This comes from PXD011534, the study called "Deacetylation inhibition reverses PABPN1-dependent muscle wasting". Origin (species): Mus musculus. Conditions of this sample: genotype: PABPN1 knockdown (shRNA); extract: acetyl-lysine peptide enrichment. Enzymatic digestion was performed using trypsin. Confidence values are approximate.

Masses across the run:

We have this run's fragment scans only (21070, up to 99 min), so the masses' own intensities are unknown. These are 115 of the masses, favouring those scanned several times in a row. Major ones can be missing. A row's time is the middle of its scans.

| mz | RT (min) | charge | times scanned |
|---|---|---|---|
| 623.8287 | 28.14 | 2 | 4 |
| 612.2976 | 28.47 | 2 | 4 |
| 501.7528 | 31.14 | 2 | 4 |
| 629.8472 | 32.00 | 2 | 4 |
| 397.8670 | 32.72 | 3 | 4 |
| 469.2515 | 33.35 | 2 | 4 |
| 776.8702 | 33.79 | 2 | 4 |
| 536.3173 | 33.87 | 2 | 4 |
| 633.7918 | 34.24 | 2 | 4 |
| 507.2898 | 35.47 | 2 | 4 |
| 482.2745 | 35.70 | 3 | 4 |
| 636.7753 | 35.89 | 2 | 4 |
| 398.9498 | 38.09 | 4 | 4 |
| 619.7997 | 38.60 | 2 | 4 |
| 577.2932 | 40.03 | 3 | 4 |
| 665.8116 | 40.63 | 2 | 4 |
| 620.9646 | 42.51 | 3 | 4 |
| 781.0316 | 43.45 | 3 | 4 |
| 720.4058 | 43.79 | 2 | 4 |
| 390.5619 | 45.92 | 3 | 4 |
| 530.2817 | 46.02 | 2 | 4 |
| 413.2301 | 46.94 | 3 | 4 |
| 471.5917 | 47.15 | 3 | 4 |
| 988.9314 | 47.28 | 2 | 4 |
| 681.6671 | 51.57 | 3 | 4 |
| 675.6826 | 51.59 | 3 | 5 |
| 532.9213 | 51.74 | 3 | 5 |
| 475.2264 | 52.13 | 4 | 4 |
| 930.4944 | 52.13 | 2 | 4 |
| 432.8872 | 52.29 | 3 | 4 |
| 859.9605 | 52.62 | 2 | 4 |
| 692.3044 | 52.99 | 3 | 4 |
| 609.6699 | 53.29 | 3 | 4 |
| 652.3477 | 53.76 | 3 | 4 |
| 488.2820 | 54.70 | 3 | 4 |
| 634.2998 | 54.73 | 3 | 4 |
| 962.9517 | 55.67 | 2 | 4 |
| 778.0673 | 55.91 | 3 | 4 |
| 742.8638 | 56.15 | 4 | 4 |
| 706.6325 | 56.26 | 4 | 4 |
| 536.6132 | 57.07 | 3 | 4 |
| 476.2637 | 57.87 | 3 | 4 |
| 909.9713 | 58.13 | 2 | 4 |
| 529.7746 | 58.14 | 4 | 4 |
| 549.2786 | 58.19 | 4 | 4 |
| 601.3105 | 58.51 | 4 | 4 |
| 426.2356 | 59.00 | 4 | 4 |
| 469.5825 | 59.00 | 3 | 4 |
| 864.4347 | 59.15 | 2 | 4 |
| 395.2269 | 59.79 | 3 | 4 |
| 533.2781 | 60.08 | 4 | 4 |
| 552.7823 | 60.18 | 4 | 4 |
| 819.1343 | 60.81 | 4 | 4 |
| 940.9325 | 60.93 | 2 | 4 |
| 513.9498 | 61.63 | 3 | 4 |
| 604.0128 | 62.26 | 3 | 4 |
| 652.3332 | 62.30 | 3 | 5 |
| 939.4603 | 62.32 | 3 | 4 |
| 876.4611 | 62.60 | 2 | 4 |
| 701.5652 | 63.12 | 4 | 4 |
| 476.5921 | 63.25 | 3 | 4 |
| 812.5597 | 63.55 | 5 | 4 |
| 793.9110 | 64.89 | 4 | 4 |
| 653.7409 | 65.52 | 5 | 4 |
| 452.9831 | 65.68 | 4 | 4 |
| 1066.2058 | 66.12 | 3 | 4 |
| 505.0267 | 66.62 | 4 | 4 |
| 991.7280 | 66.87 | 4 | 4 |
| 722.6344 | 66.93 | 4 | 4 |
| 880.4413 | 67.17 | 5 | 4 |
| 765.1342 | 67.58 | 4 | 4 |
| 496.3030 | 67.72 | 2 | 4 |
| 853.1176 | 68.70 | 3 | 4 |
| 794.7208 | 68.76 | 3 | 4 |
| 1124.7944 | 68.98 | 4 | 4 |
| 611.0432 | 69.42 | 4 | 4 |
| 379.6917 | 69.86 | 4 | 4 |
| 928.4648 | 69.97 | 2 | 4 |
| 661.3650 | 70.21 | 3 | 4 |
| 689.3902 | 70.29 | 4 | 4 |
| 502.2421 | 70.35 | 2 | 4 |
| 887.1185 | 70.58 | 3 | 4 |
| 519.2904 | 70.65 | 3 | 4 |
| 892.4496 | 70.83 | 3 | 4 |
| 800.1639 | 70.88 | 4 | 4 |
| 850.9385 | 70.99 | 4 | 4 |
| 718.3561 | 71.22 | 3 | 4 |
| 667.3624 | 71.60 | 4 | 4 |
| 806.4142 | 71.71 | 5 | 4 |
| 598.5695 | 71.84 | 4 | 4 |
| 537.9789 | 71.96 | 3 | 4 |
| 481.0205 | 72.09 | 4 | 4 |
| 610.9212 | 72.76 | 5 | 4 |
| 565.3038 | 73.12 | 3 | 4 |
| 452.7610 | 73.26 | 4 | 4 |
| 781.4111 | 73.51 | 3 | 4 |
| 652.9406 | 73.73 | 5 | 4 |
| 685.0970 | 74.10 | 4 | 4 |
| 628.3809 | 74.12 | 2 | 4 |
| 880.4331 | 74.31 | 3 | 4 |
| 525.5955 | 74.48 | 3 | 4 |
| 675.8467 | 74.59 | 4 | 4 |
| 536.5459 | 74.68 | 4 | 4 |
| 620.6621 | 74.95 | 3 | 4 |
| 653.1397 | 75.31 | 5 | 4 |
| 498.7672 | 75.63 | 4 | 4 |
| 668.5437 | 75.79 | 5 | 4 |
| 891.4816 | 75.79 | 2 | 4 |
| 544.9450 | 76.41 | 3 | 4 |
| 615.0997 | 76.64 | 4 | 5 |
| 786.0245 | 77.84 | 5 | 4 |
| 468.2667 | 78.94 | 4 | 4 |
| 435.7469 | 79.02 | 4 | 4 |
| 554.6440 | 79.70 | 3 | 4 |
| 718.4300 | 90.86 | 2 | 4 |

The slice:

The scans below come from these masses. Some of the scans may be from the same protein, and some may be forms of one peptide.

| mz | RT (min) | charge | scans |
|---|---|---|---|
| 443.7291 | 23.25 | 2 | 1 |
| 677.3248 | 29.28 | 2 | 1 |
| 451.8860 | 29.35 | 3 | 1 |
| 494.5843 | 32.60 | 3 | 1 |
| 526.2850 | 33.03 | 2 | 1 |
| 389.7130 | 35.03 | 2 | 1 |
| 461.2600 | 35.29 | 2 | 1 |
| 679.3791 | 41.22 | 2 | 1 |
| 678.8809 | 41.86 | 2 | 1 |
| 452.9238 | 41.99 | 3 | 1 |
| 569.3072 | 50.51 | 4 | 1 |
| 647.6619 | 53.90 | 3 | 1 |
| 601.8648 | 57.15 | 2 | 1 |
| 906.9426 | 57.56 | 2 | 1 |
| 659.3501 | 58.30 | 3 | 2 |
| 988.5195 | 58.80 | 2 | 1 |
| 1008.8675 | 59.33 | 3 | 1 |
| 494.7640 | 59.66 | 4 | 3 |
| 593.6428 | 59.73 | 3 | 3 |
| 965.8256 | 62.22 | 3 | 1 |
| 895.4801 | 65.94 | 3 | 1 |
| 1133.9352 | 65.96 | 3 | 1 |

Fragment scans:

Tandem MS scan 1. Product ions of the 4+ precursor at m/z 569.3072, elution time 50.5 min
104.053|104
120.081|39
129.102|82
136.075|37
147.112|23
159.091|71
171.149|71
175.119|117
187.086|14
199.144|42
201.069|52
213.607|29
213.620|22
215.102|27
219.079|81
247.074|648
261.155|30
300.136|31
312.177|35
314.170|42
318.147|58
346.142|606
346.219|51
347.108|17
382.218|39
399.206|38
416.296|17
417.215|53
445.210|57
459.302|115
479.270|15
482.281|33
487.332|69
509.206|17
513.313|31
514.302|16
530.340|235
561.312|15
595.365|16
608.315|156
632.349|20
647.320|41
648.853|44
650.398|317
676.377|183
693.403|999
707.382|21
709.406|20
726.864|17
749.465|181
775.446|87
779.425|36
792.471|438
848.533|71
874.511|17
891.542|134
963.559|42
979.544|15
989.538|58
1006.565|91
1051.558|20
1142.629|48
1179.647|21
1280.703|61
Possible sequences:
  GRPAPEVTWTKDNINLK(ac)HR, 90%
From: Titin (Ttn, A2ASS6)
Peak assignments:
b6 608.315
y1 175.119
immonium W 159.091
y10 1280.703
b4 382.218
y2 312.177
y3 482.281
b7 707.382
y9 1179.647
y10-NH3++ 632.349
y5 709.406
y8 1051.558
b13++ 726.864
y4 595.365
b5 479.270

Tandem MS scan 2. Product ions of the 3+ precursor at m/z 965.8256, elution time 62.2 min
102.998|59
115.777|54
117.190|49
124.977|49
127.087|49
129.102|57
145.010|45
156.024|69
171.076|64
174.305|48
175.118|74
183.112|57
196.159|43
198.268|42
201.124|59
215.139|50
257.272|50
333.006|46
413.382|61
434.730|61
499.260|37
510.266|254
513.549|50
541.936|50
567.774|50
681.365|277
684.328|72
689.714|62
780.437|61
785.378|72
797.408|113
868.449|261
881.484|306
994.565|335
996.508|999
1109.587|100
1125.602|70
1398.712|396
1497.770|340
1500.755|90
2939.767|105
Possible sequences:
  DIRPSDIAQITSTPTSSMLTVK(carb)YATR, 90%
From: Titin (Ttn, A2ASS6)
Peak assignments:
b9 996.508
b13 1398.712
y13 1497.770
y8 994.565
y7 881.484
y5 681.365
b8 868.449
y4 510.266
b7 797.408
b10 1109.587
y1 175.118
b6 684.328
y9 1125.602
b8++ 434.730
y6 780.437
a2 201.124
internal IT 215.139

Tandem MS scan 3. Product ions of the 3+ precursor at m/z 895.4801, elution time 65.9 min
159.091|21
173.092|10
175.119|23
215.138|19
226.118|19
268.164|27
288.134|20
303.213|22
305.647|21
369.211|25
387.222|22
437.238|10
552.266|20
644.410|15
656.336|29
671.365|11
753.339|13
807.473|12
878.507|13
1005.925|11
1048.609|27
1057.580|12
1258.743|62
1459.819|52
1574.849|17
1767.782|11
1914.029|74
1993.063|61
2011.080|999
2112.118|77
Possible sequences:
  ATLTWTPPLEDGGSPIK(ac)AYVLEKR, 99%
From: Titin (Ttn, A2ASS6)
Peak assignments:
y18 2011.080
y19 2112.118
y17 1914.029
y10 1258.743
y18-H2O 1993.063
y13 1459.819
b6-H2O 656.336
b3-H2O 268.164
y8 1048.609
b4-H2O 369.211
y1 175.119
b4 387.222
y2 303.213
immonium W 159.091
internal TW 288.134
internal PPLED 552.266
internal TL 215.138
y14 1574.849
y5 644.410
y7 878.507
y6 807.473
internal PPLE 437.238
b2 173.092

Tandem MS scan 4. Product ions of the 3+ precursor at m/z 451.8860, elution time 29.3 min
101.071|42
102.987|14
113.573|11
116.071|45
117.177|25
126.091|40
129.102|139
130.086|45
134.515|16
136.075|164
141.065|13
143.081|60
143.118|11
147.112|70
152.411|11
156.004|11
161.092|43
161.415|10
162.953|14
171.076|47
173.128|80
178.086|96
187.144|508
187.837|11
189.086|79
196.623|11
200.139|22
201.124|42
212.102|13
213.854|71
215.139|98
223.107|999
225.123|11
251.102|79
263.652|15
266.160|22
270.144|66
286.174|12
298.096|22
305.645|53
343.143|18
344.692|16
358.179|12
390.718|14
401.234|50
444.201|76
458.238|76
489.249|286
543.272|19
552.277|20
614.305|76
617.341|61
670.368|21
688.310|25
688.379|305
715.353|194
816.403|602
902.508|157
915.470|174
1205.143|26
Possible sequences:
  SYSTVTTK(ac)C(cam)HK, 99%
From: Titin (Ttn, A2ASS6)
Peak assignments:
a2 223.107
y6 816.403
y5 715.353
y7 915.470
immonium Y 136.075
y1-H2O 129.102
internal TV-CO 173.128
b2 251.102
internal ST 189.086
y3 444.201
y7++ 458.238
y4 614.305
y1 147.112
internal ST-H2O 171.076
y1-NH3 130.086
internal ST-CO 161.092
internal TV 201.124
immonium K(ac)-NH3 126.091
internal C(cam)H 298.096
y2-H2O 266.160
y9++ 552.277
y9-H2O++ 543.272
y5++ 358.179
immonium K(ac) 143.118

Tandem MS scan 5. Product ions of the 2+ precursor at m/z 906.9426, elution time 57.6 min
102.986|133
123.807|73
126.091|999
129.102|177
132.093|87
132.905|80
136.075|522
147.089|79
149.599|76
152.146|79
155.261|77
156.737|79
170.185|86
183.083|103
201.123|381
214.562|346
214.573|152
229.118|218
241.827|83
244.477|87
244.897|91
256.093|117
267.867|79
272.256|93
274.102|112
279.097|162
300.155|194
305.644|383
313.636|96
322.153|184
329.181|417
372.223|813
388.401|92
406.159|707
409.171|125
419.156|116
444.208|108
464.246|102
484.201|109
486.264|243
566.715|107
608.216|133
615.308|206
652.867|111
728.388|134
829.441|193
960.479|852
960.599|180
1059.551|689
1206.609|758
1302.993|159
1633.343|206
Possible sequences:
  YDTGK(ac)FVMTIENPAGK, 99%
From: Titin (Ttn, A2ASS6)
Peak assignments:
immonium K(ac)-NH3 126.091
y9 960.479
y4 372.223
y11 1206.609
y10 1059.551
immonium Y 136.075
internal TGK(ac) 329.181
y5 486.264
y6 615.308
y8 829.441
y1-H2O 129.102
b2 279.097
y7 728.388
internal DTG-H2O 256.093
b4-H2O 419.156
internal DTG 274.102
internal DTGK(ac) 444.208

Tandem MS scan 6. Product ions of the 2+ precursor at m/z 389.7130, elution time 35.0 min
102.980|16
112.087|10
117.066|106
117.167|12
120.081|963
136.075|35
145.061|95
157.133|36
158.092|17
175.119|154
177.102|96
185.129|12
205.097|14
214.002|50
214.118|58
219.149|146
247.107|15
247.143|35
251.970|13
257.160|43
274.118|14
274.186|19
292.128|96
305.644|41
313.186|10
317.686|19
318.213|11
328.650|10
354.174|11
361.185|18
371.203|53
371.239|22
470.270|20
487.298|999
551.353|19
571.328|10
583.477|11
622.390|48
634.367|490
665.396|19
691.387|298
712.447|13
Possible sequences:
  SGFVNVR, 90%
From: Titin (Ttn, A2ASS6)
Peak assignments:
y4 487.298
immonium F 120.081
y5 634.367
y6 691.387
y1 175.119
internal FV-CO 219.149
a2 117.066
internal GF-CO 177.102
b3 292.128
b2 145.061
internal VN 214.118
y3-NH3 371.203
y2-NH3 257.160
internal FV 247.143
y4-NH3 470.270
y2 274.186
y5++ 317.686
internal FVN 361.185
y1-NH3 158.092
b3-H2O 274.118
internal GF 205.097
immonium R-NH3 112.087
internal VNV 313.186

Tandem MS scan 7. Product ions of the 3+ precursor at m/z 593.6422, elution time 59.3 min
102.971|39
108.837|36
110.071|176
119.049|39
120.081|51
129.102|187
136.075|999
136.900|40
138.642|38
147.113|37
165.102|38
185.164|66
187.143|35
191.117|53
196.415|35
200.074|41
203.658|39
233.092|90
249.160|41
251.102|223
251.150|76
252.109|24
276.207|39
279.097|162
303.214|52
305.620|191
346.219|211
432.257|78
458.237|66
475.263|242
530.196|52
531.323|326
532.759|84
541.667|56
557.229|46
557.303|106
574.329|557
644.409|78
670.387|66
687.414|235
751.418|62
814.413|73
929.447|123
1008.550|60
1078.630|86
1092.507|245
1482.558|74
Possible sequences:
  YDGGHKLTGYIVEK(carb)R, 90%
From: Titin (Ttn, A2ASS6)
Peak assignments:
immonium Y 136.075
y4 574.329
b10 1092.507
y3 475.263
y5 687.414
a2 251.102
y2 346.219
immonium H 110.071
b2 279.097
b9 929.447
y4-NH3 557.303
y5-NH3 670.387
y3-NH3 458.237
y8 1008.550
b5 530.196
y2-NH3++ 165.102
internal GGH 252.109

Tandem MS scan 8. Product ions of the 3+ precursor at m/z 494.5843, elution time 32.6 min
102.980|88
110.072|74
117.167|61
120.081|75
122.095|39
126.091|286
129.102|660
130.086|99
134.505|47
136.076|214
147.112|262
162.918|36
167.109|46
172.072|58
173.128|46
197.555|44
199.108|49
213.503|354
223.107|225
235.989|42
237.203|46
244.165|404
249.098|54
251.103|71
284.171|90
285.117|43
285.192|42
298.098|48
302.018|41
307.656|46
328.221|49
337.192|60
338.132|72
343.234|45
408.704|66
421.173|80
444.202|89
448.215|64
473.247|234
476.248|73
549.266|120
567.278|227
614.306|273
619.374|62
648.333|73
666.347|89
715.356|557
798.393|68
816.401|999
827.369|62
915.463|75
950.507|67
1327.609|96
Compared with scan 4, the neutral mass is about 128.09 Da heavier. The peaks in common include scan 4's y1, y3, y4, y5, y6 and y7.
Possible sequences:
  KSYSTVTTK(ac)C(cam)HK, 99%
From: Titin (Ttn, A2ASS6)
Peak assignments:
y6 816.401
y1-H2O 129.102
y5 715.356
immonium K(ac)-NH3 126.091
y4 614.306
y1 147.112
b5 567.278
internal SY-CO 223.107
immonium Y 136.076
b5-H2O 549.266
y1-NH3 130.086
y2 284.171
b6 666.347
y3 444.202
y7 915.463
immonium H 110.072
b6-H2O 648.333
internal SYS 338.132
internal SY 251.103
y6-H2O 798.393
y6++ 408.704
b4-H2O 448.215
b2-NH3 199.108
internal C(cam)H 298.098
y4++ 307.656

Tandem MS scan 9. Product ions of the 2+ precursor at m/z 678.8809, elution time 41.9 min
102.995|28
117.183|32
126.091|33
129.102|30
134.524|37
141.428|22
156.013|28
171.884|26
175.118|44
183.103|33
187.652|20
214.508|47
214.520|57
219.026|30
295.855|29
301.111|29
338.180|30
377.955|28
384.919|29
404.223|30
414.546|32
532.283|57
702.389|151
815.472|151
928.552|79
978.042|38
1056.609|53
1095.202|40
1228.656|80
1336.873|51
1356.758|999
Possible sequences:
  KGDQILK(ac)QTQR, 99%
From: Titin (Ttn, A2ASS6)
Peak assignments:
precursor 1356.758
y5 702.389
y6 815.472
y10 1228.656
y7 928.552
y4 532.283
y8 1056.609
y1 175.118
immonium K(ac)-NH3 126.091
y3 404.223
internal GDQ 301.111

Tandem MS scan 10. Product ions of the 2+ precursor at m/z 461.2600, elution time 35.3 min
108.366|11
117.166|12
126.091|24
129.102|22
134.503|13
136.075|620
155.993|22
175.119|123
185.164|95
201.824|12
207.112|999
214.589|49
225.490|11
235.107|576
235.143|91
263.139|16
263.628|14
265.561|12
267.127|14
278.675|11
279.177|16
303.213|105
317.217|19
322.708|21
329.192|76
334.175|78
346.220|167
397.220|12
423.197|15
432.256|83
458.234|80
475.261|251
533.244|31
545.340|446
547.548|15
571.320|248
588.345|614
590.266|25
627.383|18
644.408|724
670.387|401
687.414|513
Possible sequences:
  AYVLEK(carb)R, 90%
From: Titin (Ttn, A2ASS6)
Peak assignments:
a2 207.112
immonium Y 136.075
y4 588.345
b2 235.107
y5 687.414
y5-NH3 670.387
y3 475.261
y4-NH3 571.320
y2 346.220
y1 175.119
internal YV-CO 235.143
y3-NH3 458.234
b3 334.175
y2-NH3 329.192
internal YV 263.139

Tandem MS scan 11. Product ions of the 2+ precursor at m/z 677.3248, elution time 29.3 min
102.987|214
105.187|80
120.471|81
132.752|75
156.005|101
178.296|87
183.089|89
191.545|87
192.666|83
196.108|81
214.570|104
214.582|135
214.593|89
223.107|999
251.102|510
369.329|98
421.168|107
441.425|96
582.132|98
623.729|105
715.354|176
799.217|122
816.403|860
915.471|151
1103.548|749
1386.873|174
The same neutral mass as scan 4, at another charge and at about the same time. Recurring here: that scan's b2, y5, y6 and y7.
Possible sequences:
  SYSTVTTK(ac)C(cam)HK, 75%
  SYSTVTTKC(cam)HK(ac), 15%
From: Titin (Ttn, A2ASS6)
Peak assignments for the leading candidate:
a2 223.107
y6 816.403
y9 1103.548
b2 251.102
y5 715.354
y7 915.471
b4-H2O 421.168

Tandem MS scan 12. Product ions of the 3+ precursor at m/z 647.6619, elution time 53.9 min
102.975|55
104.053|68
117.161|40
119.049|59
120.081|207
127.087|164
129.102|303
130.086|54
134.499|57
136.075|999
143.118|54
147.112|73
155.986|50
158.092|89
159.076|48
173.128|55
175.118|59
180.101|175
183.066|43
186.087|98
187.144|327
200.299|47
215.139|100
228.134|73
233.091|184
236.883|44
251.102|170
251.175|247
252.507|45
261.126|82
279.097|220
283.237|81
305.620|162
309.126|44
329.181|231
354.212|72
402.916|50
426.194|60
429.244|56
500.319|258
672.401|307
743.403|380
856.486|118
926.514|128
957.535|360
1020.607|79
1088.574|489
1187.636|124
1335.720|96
Relative to scan 5, this peptide measures about 128.09 Da heavier. The peaks in common include scan 5's b2. Moved by the same mass: scan 5's y4 to 500.319 (y5 here), y6 to 743.403 (y7 here), y7 to 856.486 (y8 here), y8 to 957.535 (y9 here), y9 to 1088.574 (y10 here).
Possible sequences:
  YDTGK(ac)FVMTIENPAGKK, 99%
From: Titin (Ttn, A2ASS6)
Peak assignments:
immonium Y 136.075
y10 1088.574
y7 743.403
y9 957.535
internal TI-CO 187.144
y1-H2O 129.102
y5 500.319
internal TGK(ac) 329.181
b2 279.097
immonium F 120.081
a2 251.102
y11 1187.636
y8 856.486
internal TI 215.139
y1 147.112
internal GK(ac) 228.134
internal PAGK 354.212
immonium M 104.053
y1-NH3 130.086
immonium K(ac) 143.118
internal TG 159.076

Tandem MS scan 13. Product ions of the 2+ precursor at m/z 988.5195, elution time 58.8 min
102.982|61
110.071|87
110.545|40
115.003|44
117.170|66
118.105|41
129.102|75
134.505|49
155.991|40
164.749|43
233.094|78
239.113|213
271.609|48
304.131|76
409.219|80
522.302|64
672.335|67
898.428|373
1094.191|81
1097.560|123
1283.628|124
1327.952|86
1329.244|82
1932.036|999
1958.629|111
Possible sequences:
  HTVALK(ac)WAKPEYTGGFK at M+1, 90%
From: Titin (Ttn, A2ASS6)
Peak assignments:
y8 898.428
b2 239.113
y11 1283.628
y10 1097.560
immonium H 110.071
b4 409.219
y1-H2O 129.102
y6 672.335
b5 522.302

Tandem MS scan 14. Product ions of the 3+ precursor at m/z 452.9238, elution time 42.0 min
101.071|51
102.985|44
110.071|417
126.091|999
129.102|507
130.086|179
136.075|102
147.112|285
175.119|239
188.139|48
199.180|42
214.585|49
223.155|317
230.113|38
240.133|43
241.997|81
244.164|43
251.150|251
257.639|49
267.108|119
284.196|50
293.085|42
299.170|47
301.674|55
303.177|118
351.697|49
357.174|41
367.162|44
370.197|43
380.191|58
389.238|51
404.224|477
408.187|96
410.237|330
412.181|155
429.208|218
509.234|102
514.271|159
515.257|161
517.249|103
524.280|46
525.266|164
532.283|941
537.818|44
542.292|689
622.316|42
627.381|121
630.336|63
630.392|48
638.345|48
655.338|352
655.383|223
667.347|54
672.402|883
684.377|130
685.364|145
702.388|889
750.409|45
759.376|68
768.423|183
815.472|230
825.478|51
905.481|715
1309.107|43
The same neutral mass as scan 9, at another charge and at about the same time. The peaks in common include scan 9's y1, y3, y4, y5 and y6.
Possible sequences:
  KGDQILK(ac)QTQR, 99%
From: Titin (Ttn, A2ASS6)
Peak assignments:
immonium K(ac)-NH3 126.091
y4 532.283
y5 702.388
b5 542.292
y3 404.224
y1 175.119
y6 815.472
b4 429.208
b5-NH3 525.266
y4-NH3 515.257
y4-H2O 514.271
b4-NH3 412.181
y5-NH3 685.364
y5-H2O 684.377
y2 303.177
b7 825.478
immonium Q 101.071
internal LK(ac) 284.196
y4-H2O++ 257.639
y5++ 351.697
b6-NH3 638.345
internal K(ac)Q 299.170
b5-H2O 524.280
internal DQI 357.174
internal QT 230.113

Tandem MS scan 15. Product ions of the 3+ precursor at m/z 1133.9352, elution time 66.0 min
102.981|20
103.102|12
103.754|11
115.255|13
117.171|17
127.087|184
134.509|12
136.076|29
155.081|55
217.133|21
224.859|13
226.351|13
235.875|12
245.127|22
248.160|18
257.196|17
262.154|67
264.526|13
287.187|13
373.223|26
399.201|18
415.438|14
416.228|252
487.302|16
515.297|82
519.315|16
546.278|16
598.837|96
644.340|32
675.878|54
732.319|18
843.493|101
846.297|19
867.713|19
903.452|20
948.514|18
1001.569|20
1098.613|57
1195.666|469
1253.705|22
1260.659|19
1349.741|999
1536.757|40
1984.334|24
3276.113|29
Possible sequences:
  YGVGPGITSASVVANYPFK(ac)VPGPPGTPQVTAVTK at M+1, 90%
From: Titin (Ttn, A2ASS6)
Peak assignments:
y14 1349.741
y12 1195.666
internal GP-CO 127.087
y8 843.493
y11 1098.613
internal GP 155.081
b16 1536.757
b7 644.340
immonium Y 136.076
internal PF 245.127
internal PF-CO 217.133
b10 903.452
y10 1001.569
y2 248.160
y5 519.315

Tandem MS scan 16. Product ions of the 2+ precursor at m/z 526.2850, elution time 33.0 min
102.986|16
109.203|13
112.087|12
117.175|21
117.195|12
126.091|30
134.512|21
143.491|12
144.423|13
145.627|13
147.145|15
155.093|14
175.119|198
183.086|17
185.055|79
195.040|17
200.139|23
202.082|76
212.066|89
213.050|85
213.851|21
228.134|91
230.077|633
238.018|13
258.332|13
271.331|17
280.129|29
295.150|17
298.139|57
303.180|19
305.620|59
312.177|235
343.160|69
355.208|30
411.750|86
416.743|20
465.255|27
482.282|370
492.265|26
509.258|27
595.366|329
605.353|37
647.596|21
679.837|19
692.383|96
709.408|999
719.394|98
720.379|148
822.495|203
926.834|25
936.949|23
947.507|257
Against scan 1, the neutral mass is about 1222.64 Da lighter. The peaks in common include that scan's y1, y2, y3, y4 and y5.
Possible sequences:
  DNINLK(ac)HR, 99%
From: Titin (Ttn, A2ASS6)
Peak assignments:
y5 709.408
b2 230.077
y3 482.282
y4 595.366
y2 312.177
y6 822.495
y1 175.119
y5-NH3 692.383
internal NI 228.134
b2-H2O 212.066
y6++ 411.750
b2-NH3 213.050
a2 202.082
b3 343.160
y5++ 355.208
immonium K(ac)-NH3 126.091
y3-NH3 465.255
internal NI-CO 200.139
y2-NH3 295.150
immonium R-NH3 112.087

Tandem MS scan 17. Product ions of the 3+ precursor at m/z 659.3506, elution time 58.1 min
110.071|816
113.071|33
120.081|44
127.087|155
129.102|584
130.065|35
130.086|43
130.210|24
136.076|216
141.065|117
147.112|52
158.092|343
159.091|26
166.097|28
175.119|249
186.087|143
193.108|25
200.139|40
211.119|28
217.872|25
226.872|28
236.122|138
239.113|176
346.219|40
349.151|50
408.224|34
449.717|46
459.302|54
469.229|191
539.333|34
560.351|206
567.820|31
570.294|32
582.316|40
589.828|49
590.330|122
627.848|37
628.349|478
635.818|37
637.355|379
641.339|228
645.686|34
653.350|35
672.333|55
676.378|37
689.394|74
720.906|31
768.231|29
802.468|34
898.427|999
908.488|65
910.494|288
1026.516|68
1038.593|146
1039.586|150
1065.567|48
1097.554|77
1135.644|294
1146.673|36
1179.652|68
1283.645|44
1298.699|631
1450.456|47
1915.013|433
Possible sequences:
  HTVALK(ac)WAKPEYTGGFK at M+1, 99%
From: Titin (Ttn, A2ASS6)
Peak assignments:
y8 898.427
immonium H 110.071
y1-H2O 129.102
y16-H2O++ 910.494
immonium Y 136.076
b2 239.113
y10 1097.554
y9 1026.516
y6 672.333
y1 147.112
y8++ 449.717
y11 1283.645
immonium F 120.081
y1-NH3 130.086
y4 408.224
a2 211.119
immonium W 159.091

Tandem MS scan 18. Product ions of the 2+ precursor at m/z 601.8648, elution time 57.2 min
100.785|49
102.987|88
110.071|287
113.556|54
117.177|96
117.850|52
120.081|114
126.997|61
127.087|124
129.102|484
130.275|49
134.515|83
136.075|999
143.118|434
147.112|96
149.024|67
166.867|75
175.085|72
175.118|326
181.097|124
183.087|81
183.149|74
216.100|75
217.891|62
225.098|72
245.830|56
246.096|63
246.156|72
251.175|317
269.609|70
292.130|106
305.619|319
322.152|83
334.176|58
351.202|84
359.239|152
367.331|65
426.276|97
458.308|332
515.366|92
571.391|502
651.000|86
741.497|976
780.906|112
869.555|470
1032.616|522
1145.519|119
Possible sequences:
  GIYQK(ac)LVIAR, 99%
From: Titin (Ttn, A2ASS6)
Peak assignments:
immonium Y 136.075
y6 741.497
y8 1032.616
y5 571.391
y7 869.555
a2 143.118
y4 458.308
y1 175.118
y3 359.239
internal YQ 292.130
y2 246.156
b3 334.176

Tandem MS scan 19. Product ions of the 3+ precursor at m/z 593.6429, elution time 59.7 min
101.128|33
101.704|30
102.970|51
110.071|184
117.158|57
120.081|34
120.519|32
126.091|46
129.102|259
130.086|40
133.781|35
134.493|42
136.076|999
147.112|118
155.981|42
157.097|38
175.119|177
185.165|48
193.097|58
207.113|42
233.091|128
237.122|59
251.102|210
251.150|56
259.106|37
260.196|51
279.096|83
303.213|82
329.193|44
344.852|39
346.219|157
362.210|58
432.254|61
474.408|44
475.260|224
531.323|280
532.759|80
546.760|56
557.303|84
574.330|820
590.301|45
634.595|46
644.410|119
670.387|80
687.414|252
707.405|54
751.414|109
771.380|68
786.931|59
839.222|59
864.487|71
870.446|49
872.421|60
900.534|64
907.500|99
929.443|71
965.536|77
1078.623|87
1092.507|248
The same precursor as scan 7 and at about the same time. Shared peaks include scan 7's b2, b9, b10, y2, y3, y4 and y5.
Possible sequences:
  YDGGHKLTGYIVEK(carb)R, 90%
From: Titin (Ttn, A2ASS6)
Peak assignments:
immonium Y 136.076
y4 574.330
y5 687.414
b10 1092.507
y3 475.260
a2 251.102
immonium H 110.071
y1 175.119
y2 346.219
y7 907.500
y4-NH3 557.303
b2 279.096
y5-NH3 670.387
b9 929.443
b7 771.380
b8 872.421
b10++ 546.760
y2-NH3 329.193

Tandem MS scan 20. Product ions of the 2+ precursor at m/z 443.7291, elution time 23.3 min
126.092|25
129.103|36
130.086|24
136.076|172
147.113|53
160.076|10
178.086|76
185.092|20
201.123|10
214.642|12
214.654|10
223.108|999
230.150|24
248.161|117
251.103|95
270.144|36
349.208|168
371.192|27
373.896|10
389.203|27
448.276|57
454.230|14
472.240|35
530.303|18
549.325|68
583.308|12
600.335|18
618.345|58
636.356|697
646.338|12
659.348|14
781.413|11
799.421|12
Relative to scan 4, this peptide measures about 467.19 Da lighter. The peaks in common include that scan's b2 and y1. Shifted by that mass: scan 4's y5 to 248.161 (y2 here), y6 to 349.208 (y3 here), y7 to 448.276 (y4 here).
Possible sequences:
  SYSTVTTK, 99%
From: Titin (Ttn, A2ASS6)
Peak assignments:
a2 223.108
y6 636.356
immonium Y 136.076
y3 349.208
y2 248.161
b2 251.103
y5 549.325
y6-H2O 618.345
y4 448.276
y1 147.113
y1-H2O 129.103
internal STVT 389.203
y2-H2O 230.150
y1-NH3 130.086
y7 799.421
y7-H2O 781.413
internal TV 201.123

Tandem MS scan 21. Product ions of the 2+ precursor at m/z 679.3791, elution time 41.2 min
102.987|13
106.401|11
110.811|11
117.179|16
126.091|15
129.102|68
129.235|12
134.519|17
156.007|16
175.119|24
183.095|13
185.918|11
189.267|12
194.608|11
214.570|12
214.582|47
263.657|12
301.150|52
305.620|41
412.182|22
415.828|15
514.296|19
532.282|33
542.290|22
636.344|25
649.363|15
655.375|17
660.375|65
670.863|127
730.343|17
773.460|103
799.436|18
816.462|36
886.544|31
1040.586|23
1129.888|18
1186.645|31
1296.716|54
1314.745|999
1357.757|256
Possible sequences:
  KGDQILK(ac)QTQR at M+1, 55%
  K(ac)GDQILKQTQR at M+1, 30%
From: Titin (Ttn, A2ASS6)
Peak assignments for the leading candidate:
b3 301.150
y4 532.282
y1 175.119
b4-NH3 412.182
b5 542.290
a5 514.296
b6 655.375
immonium K(ac)-NH3 126.091

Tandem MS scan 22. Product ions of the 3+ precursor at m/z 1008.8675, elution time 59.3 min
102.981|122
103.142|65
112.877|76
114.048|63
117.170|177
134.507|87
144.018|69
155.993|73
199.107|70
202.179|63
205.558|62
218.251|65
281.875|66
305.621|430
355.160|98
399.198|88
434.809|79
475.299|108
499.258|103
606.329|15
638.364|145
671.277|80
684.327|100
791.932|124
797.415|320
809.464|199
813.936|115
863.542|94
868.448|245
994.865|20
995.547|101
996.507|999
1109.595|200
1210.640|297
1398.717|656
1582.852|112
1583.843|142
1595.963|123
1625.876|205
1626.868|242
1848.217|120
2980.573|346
Possible sequences:
  DIRPSDIAQITSTPTSSMLTVK(ac)YATRK at M+2, 90%
From: Titin (Ttn, A2ASS6)
Peak assignments:
b9 996.507
b13 1398.717
b7 797.415
b11 1210.640
b8 868.448
b10 1109.595
y5 638.364
y4 475.299
b6 684.327
internal TP 199.107

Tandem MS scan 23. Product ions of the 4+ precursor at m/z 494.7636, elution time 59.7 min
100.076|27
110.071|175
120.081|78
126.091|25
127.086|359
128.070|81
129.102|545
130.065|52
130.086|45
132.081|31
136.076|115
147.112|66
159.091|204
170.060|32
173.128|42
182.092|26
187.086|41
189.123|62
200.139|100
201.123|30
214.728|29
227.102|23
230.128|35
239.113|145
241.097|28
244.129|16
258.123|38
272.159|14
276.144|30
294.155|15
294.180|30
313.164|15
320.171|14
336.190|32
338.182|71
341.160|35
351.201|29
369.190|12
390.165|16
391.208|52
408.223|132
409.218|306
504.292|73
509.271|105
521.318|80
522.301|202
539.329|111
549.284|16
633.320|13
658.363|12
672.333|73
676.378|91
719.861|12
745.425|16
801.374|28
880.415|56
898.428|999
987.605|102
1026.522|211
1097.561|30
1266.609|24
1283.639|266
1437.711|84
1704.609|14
Possible sequences:
  HTVALK(ac)WAKPEYTGGFK at M+1, 99%
From: Titin (Ttn, A2ASS6)
Peak assignments:
y8 898.428
y1-H2O 129.102
b4 409.218
y11 1283.639
y9 1026.522
immonium W 159.091
b5 522.301
immonium H 110.071
b2 239.113
y4 408.223
immonium Y 136.076
y5 509.271
internal AK 200.139
immonium F 120.081
y6 672.333
b5-H2O 504.292
b3 338.182
y1 147.112
y8-H2O 880.415
b4-H2O 391.208
y1-NH3 130.086
internal TV-CO 173.128
internal WA 258.123
internal WA-CO 230.128
y10 1097.561
internal TV 201.123
y2 294.180
y3 351.201
y7 801.374
immonium K(ac)-NH3 126.091
y11-NH3 1266.609
internal PE 227.102
y10++ 549.284
internal PEY 390.165
b3-H2O 320.171
internal TVA 272.159
y11-H2O++ 633.320

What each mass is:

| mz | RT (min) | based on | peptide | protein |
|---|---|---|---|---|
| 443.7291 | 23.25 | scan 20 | SYSTVTTK | Ttn |
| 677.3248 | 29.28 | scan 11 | SYSTVTTK(ac)C(cam)HK (site uncertain) | Ttn |
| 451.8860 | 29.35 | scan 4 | SYSTVTTK(ac)C(cam)HK | Ttn |
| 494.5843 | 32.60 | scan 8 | KSYSTVTTK(ac)C(cam)HK | Ttn |
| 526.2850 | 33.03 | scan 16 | DNINLK(ac)HR | Ttn |
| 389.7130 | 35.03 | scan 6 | SGFVNVR | Ttn |
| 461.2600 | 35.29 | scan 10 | AYVLEK(carb)R | Ttn |
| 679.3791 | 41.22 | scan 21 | KGDQILK(ac)QTQR at M+1 (site uncertain) | Ttn |
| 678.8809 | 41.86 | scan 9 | KGDQILK(ac)QTQR | Ttn |
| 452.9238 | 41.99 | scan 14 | KGDQILK(ac)QTQR | Ttn |
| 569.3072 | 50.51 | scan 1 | GRPAPEVTWTKDNINLK(ac)HR | Ttn |
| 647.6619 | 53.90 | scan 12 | YDTGK(ac)FVMTIENPAGKK | Ttn |
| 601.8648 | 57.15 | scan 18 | GIYQK(ac)LVIAR | Ttn |
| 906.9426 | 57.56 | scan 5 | YDTGK(ac)FVMTIENPAGK | Ttn |
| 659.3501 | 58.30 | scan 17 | HTVALK(ac)WAKPEYTGGFK at M+1 | Ttn |
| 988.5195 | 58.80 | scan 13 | HTVALK(ac)WAKPEYTGGFK at M+1 | Ttn |
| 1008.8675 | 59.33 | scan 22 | DIRPSDIAQITSTPTSSMLTVK(ac)YATRK at M+2 | Ttn |
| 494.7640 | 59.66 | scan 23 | HTVALK(ac)WAKPEYTGGFK at M+1 | Ttn |
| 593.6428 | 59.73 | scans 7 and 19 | YDGGHKLTGYIVEK(carb)R | Ttn |
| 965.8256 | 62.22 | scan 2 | DIRPSDIAQITSTPTSSMLTVK(carb)YATR | Ttn |
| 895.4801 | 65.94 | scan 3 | ATLTWTPPLEDGGSPIK(ac)AYVLEKR | Ttn |
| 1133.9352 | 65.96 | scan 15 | YGVGPGITSASVVANYPFK(ac)VPGPPGTPQVTAVTK at M+1 | Ttn |

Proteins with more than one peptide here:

- Scans 1, 2, 3, 4, 5, 6, 7, 8, 9, 10, 11, 12, 13, 14, 15, 16, 17, 18, 19, 20, 21, 22 and 23: 17 peptides of Titin (Ttn, A2ASS6). These scans cover residues 22088-22102, 22208-22234, 22278-22301, 22591-22609, 22629-22652, 22701-22712, 22858-22867, 22890-22900, 23028-23061 and 23160-23176 of its 35213 residues.